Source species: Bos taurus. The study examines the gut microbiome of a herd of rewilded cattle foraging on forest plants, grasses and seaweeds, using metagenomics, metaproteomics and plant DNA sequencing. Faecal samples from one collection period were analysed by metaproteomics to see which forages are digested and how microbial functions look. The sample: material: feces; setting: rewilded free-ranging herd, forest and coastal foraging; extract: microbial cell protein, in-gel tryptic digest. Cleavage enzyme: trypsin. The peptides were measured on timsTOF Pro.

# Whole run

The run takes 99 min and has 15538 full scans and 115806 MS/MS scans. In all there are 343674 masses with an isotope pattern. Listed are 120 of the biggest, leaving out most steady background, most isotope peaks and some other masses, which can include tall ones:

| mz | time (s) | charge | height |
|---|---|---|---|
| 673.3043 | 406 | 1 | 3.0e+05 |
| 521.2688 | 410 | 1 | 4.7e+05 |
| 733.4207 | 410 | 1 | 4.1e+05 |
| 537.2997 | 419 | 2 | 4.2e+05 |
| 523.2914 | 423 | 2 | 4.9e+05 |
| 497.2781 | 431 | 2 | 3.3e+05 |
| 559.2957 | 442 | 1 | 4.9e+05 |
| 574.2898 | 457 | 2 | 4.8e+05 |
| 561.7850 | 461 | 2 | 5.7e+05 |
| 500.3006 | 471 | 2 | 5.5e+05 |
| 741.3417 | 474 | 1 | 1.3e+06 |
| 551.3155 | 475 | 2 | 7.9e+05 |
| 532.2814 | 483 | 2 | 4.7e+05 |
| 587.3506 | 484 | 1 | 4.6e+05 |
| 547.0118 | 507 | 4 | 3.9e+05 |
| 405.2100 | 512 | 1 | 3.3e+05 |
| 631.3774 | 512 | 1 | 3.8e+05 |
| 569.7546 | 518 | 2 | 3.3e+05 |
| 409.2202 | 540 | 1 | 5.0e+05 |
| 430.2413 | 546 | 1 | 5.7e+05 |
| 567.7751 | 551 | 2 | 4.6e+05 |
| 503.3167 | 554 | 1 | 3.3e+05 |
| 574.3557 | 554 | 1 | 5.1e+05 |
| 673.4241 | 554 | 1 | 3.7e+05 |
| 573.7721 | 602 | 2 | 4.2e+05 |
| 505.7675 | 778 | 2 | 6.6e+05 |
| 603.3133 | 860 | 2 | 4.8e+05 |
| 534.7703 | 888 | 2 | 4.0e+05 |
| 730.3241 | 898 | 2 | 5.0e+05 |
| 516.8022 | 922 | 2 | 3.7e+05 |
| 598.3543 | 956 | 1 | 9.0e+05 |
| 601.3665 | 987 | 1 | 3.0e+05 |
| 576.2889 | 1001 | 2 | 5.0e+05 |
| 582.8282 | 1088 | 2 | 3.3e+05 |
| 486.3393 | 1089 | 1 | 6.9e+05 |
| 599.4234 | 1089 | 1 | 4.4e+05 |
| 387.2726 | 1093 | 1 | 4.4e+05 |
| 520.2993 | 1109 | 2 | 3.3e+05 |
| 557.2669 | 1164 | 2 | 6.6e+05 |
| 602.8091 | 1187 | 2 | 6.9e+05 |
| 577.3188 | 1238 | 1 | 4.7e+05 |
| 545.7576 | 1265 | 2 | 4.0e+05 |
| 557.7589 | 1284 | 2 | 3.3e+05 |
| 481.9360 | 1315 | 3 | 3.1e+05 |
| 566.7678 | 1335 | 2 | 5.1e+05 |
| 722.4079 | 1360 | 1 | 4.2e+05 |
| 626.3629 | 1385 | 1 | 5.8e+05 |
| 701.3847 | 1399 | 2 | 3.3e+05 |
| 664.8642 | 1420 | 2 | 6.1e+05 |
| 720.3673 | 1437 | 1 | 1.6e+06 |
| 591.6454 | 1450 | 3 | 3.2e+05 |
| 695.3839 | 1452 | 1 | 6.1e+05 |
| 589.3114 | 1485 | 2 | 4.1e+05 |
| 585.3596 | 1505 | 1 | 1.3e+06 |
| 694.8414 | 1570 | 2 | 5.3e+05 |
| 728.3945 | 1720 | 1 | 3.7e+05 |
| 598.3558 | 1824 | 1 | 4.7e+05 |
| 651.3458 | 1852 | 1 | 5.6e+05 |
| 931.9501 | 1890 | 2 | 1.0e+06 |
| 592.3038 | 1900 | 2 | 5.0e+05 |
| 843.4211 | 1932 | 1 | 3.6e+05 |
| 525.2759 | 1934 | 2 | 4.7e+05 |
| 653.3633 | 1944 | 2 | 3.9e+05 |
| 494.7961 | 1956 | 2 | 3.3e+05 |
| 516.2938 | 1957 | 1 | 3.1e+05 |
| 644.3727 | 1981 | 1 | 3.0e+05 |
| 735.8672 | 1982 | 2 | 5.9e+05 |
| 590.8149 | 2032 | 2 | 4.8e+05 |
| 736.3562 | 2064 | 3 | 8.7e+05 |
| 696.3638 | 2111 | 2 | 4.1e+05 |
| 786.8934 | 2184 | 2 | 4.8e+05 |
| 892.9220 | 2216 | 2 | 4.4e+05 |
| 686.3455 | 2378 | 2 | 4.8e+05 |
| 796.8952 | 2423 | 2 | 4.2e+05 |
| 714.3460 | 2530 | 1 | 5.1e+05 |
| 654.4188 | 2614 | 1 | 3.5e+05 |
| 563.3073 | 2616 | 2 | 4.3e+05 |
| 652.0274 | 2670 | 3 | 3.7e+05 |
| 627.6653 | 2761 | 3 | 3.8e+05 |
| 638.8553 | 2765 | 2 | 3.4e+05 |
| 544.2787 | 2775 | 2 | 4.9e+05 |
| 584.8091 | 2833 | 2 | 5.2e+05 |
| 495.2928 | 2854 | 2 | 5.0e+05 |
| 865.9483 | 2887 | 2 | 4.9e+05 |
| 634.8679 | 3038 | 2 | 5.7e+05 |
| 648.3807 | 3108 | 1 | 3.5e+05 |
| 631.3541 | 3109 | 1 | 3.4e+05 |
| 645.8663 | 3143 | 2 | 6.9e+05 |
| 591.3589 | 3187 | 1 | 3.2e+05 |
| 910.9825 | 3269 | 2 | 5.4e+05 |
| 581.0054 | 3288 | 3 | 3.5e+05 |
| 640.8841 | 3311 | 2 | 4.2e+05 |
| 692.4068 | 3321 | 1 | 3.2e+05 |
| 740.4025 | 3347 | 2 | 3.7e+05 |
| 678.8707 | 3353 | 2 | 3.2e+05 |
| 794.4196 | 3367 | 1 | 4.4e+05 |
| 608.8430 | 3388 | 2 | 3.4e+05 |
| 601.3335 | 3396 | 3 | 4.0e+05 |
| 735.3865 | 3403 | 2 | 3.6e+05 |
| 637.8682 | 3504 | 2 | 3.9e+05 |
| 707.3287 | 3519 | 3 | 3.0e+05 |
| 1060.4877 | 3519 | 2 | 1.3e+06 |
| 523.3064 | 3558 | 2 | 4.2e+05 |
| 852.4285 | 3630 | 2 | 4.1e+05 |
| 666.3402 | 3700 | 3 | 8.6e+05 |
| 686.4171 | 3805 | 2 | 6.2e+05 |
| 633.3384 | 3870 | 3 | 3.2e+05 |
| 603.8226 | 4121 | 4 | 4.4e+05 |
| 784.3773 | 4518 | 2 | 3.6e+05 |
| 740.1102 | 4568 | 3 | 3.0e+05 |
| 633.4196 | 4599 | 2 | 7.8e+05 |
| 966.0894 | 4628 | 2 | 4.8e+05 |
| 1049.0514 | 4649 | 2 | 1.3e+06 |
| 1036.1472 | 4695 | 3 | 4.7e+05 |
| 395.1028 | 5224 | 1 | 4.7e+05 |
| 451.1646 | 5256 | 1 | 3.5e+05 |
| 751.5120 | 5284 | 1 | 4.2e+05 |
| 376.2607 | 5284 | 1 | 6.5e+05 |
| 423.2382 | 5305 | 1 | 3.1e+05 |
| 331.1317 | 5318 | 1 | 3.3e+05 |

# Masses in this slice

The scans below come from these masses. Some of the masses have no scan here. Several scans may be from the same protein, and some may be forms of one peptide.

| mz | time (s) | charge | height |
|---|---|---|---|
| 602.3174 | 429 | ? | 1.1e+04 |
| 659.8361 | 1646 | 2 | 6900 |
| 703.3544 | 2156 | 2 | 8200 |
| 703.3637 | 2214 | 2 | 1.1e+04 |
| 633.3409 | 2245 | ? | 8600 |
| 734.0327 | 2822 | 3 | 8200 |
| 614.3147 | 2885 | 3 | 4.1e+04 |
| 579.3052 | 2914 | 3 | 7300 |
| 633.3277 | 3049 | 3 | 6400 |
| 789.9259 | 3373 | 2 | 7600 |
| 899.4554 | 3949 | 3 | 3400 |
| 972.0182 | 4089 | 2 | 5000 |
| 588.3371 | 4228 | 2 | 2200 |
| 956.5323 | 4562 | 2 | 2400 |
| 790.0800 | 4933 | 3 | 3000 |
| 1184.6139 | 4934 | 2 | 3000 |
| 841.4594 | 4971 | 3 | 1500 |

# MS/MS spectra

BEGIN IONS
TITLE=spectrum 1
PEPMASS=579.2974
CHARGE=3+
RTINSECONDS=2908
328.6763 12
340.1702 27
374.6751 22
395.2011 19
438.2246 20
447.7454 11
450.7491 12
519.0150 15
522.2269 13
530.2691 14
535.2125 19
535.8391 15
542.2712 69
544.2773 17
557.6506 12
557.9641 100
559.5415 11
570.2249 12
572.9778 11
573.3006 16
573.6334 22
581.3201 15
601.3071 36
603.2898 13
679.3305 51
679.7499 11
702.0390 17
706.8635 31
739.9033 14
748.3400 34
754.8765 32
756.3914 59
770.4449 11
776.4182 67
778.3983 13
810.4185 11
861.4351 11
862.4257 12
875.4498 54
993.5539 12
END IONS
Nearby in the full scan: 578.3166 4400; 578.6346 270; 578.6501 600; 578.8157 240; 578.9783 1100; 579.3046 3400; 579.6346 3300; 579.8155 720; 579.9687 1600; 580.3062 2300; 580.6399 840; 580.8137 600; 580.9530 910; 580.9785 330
What each peak is: {"precursor-CH4SO+++": 557.9641, "y4": 542.2712, "y7": 875.4498, "y5": 679.3305, "b5": 601.3071, "b6": 748.3400, "y12++": 754.8765, "y5++": 340.1702, "b6++": 374.6751, "precursor-H2O+++ M+1": 573.6334, "y7++": 438.2246, "y3": 395.2011, "precursor-H2O+++": 573.3006, "internal RPEF": 530.2691, "y6": 778.3983, "b9-CH4SO": 993.5539, "b7": 861.4351}
Candidates: {"ARPEFM(ox)LPVHFYGR": "75%"}

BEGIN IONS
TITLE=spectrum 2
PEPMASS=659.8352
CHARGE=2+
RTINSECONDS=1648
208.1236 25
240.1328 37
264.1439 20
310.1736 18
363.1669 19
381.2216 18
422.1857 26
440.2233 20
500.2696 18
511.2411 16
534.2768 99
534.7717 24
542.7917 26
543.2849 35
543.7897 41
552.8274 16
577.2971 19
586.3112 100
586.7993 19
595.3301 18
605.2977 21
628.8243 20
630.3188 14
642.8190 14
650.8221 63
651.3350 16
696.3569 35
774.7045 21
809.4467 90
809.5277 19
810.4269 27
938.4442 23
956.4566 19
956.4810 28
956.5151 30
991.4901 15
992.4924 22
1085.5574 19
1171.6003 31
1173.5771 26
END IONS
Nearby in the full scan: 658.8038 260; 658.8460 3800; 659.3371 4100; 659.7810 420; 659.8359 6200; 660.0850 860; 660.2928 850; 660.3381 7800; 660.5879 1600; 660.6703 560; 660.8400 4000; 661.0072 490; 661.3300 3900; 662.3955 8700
What each peak is: {"y9++": 586.3112, "y8-NH3++": 534.2768, "y6": 809.4467, "precursor-H2O++": 650.8221, "y5": 696.3569, "y9": 1171.6003, "y7": 956.5151, "y3-NH3": 422.1857, "y8++": 542.7917, "b5-H2O": 605.2977, "b3": 363.1669, "y9-H2O++": 577.2971, "y2": 310.1736, "internal LEKE": 500.2696, "precursor-NH3++": 651.3350, "b8-H2O": 991.4901}
Candidates: {"FSQFLEKEYK": "99%"}

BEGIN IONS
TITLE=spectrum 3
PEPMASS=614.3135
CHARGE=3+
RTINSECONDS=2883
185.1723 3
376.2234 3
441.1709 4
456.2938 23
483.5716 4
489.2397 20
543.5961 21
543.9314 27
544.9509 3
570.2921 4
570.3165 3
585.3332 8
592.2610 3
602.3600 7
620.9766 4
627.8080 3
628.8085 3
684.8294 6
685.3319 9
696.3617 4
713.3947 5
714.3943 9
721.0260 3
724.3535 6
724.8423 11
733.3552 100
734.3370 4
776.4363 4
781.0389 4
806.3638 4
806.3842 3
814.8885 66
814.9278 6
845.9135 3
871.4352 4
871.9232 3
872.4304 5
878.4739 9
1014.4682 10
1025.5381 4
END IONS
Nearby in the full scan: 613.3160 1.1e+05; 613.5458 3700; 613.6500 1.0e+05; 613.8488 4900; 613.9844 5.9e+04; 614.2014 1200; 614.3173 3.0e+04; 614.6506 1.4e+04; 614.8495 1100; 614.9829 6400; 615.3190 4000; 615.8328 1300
What each peak is: {"y12++": 733.3552, "y13++": 814.8885, "y13+++ M+1": 543.9314, "y13+++": 543.5961, "y12+++": 489.2397, "y12-NH3++": 724.8423, "y11++ M+1": 685.3319, "y7": 878.4739, "y5-NH3": 585.3332, "y5": 602.3600, "y12-H2O++": 724.3535, "y11++": 684.8294, "y6-H2O": 713.3947, "y14++": 871.4352, "y8": 1025.5381, "y9++": 570.2921, "internal PNDN": 441.1709, "b3": 376.2234, "y10++": 627.8080}
Candidates: {"VLYPNDNFFEGKELR": "99%"}

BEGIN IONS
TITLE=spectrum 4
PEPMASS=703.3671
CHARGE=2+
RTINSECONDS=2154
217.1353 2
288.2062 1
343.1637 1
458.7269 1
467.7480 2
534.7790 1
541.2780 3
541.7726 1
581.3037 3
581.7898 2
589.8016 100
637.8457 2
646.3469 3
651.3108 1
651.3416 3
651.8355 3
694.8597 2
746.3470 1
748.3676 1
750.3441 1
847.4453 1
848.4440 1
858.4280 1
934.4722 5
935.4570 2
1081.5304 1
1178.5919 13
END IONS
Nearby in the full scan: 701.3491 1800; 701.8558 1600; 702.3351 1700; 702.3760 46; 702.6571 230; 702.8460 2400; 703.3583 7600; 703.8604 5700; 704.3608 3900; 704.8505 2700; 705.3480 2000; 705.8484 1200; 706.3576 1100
What each peak is: {"y9++": 589.8016, "y9": 1178.5919, "y7": 934.4722, "y8++": 541.2780, "y10++": 646.3469, "precursor-NH3++": 694.8597, "y7++": 467.7480, "y6 M+1": 848.4440, "y6": 847.4453, "y7-H2O++": 458.7269, "internal VEN": 343.1637, "y8": 1081.5304, "y5": 748.3676}
Candidates: {"NIPFSVENKW(ox)R": "70%"}

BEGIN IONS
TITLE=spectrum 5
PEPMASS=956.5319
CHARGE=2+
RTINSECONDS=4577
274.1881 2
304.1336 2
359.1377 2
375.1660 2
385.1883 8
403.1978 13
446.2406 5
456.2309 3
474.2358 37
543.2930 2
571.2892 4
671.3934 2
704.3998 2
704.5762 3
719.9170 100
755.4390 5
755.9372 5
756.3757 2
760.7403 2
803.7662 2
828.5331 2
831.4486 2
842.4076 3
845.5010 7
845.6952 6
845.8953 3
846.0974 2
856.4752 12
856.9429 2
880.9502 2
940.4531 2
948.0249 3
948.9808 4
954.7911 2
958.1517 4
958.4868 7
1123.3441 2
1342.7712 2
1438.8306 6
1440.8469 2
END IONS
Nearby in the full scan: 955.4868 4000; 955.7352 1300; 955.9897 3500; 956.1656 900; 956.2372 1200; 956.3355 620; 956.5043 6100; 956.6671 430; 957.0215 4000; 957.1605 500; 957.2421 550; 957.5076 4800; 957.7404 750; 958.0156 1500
What each peak is: {"y13++": 719.9170, "b4": 474.2358, "b3": 403.1978, "y15++": 856.4752, "b3-H2O": 385.1883, "y13": 1438.8306, "a4": 446.2406, "y14++ M+1": 755.9372, "y14++": 755.4390, "b5": 571.2892, "precursor-NH3++": 948.0249, "b8": 842.4076, "a5": 543.2930, "y12++": 671.3934, "y2": 274.1881, "internal TW(ox)A": 375.1660, "y7": 828.5331}
Candidates: {"VTW(ox)APPSSIELTNLLVR": "40%"}

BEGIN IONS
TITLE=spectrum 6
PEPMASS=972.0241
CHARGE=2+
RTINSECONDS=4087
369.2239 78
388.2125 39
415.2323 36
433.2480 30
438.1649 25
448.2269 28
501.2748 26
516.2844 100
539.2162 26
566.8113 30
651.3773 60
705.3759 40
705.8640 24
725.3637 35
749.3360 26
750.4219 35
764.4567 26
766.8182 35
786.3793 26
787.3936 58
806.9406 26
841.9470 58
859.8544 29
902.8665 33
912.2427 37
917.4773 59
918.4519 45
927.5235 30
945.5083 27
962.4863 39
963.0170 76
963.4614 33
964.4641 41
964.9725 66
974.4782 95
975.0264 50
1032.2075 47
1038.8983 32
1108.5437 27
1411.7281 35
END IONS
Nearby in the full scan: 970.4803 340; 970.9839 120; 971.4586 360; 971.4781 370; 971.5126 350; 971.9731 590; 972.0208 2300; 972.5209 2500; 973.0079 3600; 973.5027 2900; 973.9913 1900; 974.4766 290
What each peak is: {"b5-H2O": 516.2844, "y3": 369.2239, "precursor-H2O++": 963.0170, "y15++": 841.9470, "y12++": 705.3759, "b4-H2O": 415.2323, "b4": 433.2480, "b9": 945.5083, "y6": 786.3793}
Candidates: {"FLATTPNSLLVSW(ox)QPPR": "40%"}

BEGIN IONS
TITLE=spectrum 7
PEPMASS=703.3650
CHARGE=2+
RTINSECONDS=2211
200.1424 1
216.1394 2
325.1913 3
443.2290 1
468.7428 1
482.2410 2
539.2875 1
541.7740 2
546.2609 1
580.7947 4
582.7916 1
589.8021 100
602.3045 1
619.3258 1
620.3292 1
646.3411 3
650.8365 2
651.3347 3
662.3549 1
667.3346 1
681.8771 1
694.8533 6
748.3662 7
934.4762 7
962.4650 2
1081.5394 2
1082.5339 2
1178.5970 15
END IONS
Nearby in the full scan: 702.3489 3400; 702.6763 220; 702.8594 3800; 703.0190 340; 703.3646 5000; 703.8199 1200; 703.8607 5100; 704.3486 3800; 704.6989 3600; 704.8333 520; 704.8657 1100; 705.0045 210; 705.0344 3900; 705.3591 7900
What each peak is: {"y9++": 589.8021, "y9": 1178.5970, "y5": 748.3662, "y7": 934.4762, "precursor-NH3++": 694.8533, "y9-H2O++": 580.7947, "y10++": 646.3411, "b3": 325.1913, "y8 M+1": 1082.5339, "y8": 1081.5394, "y4": 619.3258, "y4-NH3": 602.3045, "a2": 200.1424}
Candidates: {"NIPFSVENKW(ox)R": "70%"}

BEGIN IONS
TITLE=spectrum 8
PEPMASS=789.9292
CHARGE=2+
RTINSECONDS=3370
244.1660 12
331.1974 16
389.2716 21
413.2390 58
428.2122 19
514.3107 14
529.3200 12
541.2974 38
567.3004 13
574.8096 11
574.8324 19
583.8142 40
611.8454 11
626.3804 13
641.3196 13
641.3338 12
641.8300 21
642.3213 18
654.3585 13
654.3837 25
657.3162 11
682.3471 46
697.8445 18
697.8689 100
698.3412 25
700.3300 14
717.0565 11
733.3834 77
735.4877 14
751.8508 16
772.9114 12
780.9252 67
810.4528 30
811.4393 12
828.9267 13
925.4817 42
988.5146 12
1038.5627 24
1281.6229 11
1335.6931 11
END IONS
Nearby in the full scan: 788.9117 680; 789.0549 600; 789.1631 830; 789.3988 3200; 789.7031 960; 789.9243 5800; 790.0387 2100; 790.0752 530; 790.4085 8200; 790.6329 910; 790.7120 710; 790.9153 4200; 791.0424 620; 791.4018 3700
What each peak is: {"y12++": 697.8689, "y13++": 733.3834, "precursor-H2O++": 780.9252, "b4": 413.2390, "y6": 682.3471, "y8": 925.4817, "y10++": 583.8142, "b5": 541.2974, "y7": 810.4528, "b6": 654.3837, "y9": 1038.5627, "internal AIDQ": 428.2122, "y3": 331.1974, "y2": 244.1660, "y11++": 641.3338, "y10-H2O++": 574.8096, "b12": 1335.6931}
Candidates: {"LAIDQIDKGFFSPK": "99%"}

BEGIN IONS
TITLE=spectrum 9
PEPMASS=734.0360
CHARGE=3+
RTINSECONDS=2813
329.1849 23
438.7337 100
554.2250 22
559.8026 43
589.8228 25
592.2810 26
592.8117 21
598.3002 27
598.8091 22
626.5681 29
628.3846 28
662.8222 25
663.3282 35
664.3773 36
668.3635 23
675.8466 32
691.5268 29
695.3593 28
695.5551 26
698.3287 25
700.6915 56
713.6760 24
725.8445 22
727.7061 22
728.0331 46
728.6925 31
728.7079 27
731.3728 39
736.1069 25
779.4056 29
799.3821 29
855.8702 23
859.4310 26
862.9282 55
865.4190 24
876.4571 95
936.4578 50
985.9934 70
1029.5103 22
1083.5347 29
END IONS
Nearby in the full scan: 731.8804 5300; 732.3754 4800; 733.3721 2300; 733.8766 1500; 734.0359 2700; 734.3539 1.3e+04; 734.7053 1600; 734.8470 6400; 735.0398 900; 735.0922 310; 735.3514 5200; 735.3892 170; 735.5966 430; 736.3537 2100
What each peak is: {"y7++": 438.7337, "y7": 876.4571, "y16++": 985.9934, "y14++": 862.9282, "y15++": 936.4578, "precursor-H2O+++": 728.0331, "y9++": 559.8026, "y5": 664.3773, "b11++ M+1": 663.3282, "y6": 779.4056, "b10++": 598.3002, "y7-NH3": 859.4310, "b11++": 662.8222, "b3": 329.1849}
Candidates: {"TQVFKDFSELEPDKFQNK": "90%"}

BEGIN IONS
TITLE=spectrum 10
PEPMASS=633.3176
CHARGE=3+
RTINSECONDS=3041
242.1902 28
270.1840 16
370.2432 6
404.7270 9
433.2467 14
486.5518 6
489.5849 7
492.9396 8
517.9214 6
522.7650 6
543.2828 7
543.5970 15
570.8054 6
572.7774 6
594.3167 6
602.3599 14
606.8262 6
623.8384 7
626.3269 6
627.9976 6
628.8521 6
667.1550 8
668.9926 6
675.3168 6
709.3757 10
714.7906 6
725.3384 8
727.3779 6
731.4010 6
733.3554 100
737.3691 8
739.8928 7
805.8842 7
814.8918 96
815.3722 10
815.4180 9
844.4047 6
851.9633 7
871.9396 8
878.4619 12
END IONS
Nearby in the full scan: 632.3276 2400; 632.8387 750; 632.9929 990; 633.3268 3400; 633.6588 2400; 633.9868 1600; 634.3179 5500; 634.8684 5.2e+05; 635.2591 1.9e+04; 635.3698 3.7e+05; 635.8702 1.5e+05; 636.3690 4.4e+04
What each peak is: {"y12++": 733.3554, "y13++": 814.8918, "a2": 242.1902, "b2": 270.1840, "y13+++": 543.5970, "y5": 602.3599, "b3": 433.2467, "y7": 878.4619, "b13++": 805.8842, "y6": 731.4010, "b5-H2O": 626.3269}
Candidates: {"(cam)-VLYPNDNFFEGKELR": "35%"}

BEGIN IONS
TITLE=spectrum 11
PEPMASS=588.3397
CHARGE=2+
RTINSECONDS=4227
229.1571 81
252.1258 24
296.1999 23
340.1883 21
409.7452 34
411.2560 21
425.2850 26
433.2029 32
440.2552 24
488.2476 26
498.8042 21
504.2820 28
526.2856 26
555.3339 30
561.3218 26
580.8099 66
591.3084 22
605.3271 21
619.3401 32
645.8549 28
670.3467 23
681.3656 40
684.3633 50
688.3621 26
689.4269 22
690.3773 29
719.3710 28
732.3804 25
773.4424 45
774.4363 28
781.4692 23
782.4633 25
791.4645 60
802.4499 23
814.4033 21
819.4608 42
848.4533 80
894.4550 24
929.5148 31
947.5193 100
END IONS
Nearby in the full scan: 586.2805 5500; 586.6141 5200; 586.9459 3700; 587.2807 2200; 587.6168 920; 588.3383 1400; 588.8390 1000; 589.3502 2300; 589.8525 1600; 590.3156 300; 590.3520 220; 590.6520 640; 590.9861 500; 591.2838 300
What each peak is: {"b9": 947.5193, "y2": 229.1571, "a8": 791.4645, "b8": 819.4608, "b9-H2O": 929.5148, "b5": 504.2820, "b7-H2O": 688.3621, "b6": 605.3271, "y3-NH3": 340.1883}
Candidates: {"VTGVFTTLQPL": "75%"}

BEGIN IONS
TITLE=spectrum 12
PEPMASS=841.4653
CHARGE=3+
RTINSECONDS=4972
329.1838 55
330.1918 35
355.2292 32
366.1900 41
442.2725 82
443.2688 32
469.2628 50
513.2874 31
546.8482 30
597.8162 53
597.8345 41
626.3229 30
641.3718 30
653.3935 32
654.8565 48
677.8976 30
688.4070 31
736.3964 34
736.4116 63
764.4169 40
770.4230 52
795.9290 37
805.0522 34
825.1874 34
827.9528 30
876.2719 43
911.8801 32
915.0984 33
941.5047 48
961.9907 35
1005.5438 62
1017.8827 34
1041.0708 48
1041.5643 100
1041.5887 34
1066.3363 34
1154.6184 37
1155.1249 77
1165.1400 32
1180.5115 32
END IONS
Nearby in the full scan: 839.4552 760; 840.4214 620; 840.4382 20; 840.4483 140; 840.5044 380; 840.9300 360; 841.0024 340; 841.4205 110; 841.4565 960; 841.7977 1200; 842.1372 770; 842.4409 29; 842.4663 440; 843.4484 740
What each peak is: {"b18++ M+1": 1041.5643, "b4": 442.2725, "y20++ M+1": 1155.1249, "y17++": 1005.5438, "b3": 329.1838, "y10++": 597.8162, "y16++": 941.5047, "b18++": 1041.0708, "y20++": 1154.6184, "b6": 641.3718, "y14++": 827.9528}
Candidates: {"TLNLAQNLLAYLPEELFHPLGR": "90%"}

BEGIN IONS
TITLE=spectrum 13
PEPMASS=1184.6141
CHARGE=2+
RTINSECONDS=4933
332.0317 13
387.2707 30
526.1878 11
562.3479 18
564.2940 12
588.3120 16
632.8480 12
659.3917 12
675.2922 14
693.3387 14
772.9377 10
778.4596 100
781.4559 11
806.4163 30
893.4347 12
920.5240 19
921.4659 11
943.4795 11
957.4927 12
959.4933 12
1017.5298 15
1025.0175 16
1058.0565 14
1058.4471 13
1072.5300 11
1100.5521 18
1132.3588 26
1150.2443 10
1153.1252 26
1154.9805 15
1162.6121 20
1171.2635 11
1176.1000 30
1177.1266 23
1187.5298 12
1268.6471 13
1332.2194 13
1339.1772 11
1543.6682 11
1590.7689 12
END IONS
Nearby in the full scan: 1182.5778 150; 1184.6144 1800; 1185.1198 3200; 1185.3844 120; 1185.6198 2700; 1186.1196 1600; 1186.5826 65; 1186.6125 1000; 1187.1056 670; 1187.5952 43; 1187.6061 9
What each peak is: {"y6": 778.4596, "b7": 806.4163, "precursor-NH3++": 1176.1000, "y3": 387.2707, "b9": 1100.5521, "b6": 693.3387, "b15": 1590.7689}
Candidates: {"LLAM(ox)M(ox)TLFFGSGFAAPFFIVR": "90%"}

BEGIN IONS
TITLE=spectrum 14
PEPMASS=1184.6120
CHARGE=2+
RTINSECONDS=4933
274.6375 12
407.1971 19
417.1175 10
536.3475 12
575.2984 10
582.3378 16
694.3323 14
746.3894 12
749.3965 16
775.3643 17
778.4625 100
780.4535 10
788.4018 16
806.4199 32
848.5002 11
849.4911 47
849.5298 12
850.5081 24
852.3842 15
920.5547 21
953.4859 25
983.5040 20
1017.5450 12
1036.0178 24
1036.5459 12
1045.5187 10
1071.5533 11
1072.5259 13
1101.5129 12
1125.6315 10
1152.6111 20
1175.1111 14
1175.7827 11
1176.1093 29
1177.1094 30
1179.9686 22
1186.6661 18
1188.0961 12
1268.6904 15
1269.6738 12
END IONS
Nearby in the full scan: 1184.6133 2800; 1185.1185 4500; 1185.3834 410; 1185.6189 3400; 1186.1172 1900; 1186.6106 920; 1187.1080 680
What each peak is: {"y6": 778.4625, "y7": 849.4911, "b7": 806.4199, "precursor-NH3++": 1176.1093, "b8": 953.4859, "y18++": 1036.0178, "b7-H2O": 788.4018, "y12": 1268.6904}
Candidates: {"LLAM(ox)M(ox)TLFFGSGFAAPFFIVR": "90%"}

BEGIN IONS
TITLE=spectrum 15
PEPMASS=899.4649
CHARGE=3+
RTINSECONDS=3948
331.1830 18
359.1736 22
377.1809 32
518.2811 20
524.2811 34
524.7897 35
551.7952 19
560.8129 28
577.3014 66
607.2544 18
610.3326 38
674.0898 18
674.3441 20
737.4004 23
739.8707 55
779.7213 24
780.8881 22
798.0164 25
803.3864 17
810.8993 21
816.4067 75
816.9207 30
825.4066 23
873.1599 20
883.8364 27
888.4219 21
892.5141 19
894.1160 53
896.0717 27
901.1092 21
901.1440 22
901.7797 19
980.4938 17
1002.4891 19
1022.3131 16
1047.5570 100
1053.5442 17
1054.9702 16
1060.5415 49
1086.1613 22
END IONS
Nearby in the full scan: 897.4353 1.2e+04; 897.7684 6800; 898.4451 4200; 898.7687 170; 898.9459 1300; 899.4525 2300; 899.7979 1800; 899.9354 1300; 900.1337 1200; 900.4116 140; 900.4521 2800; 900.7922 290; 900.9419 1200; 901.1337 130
What each peak is: {"y9": 1047.5570, "b5": 577.3014, "y19++": 1060.5415, "y11++": 610.3326, "y9++": 524.2811, "b3": 377.1809, "y6": 737.4004, "b3-H2O": 359.1736, "y14++": 810.8993, "b6": 674.3441}
Candidates: {"FTQVTPTSLTAQW(ox)TAPNVQLTGYR": "30%"}

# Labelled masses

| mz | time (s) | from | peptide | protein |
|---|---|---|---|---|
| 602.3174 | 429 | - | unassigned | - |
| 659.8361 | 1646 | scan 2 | FSQFLEKEYK | PYGL |
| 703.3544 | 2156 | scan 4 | NIPFSVENKW(ox)R (uncertain) | COX7C, if the peptide is right |
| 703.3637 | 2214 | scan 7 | NIPFSVENKW(ox)R (uncertain) | COX7C, if the peptide is right |
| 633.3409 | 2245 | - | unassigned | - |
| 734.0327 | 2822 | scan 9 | TQVFKDFSELEPDKFQNK | PYGL |
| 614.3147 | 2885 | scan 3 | VLYPNDNFFEGKELR | PYGL (or a close relative) |
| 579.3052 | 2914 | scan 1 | ARPEFM(ox)LPVHFYGR (uncertain) | PYGL, if the peptide is right |
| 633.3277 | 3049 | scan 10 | (cam)-VLYPNDNFFEGKELR (only a guess) | PYGL (or a close relative), if the peptide is right |
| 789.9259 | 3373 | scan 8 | LAIDQIDKGFFSPK | PYGL |
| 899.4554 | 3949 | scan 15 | FTQVTPTSLTAQW(ox)TAPNVQLTGYR (only a guess) | FN1, if the peptide is right |
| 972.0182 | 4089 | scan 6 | FLATTPNSLLVSW(ox)QPPR (only a guess) | FN1, if the peptide is right |
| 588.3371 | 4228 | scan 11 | VTGVFTTLQPL (uncertain) | FN1, if the peptide is right |
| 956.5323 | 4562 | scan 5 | VTW(ox)APPSSIELTNLLVR (only a guess) | FN1, if the peptide is right |
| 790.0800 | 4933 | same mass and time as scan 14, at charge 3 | LLAM(ox)M(ox)TLFFGSGFAAPFFIVR | COX7C |
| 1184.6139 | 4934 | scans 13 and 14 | LLAM(ox)M(ox)TLFFGSGFAAPFFIVR | COX7C |
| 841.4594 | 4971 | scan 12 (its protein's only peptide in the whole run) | TLNLAQNLLAYLPEELFHPLGR | CPN2 (rests on one peptide) |

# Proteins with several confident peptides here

- Scans 2, 3, 8 and 9: 4 peptides of Glycogen phosphorylase, liver form (PYGL, Q0VCM4). These scans cover residues 279-293, 466-483, 546-555 and 741-754 of its 851 residues. 1 of the peptides could also come from a close relative. Scans 1 and 10 may belong here too.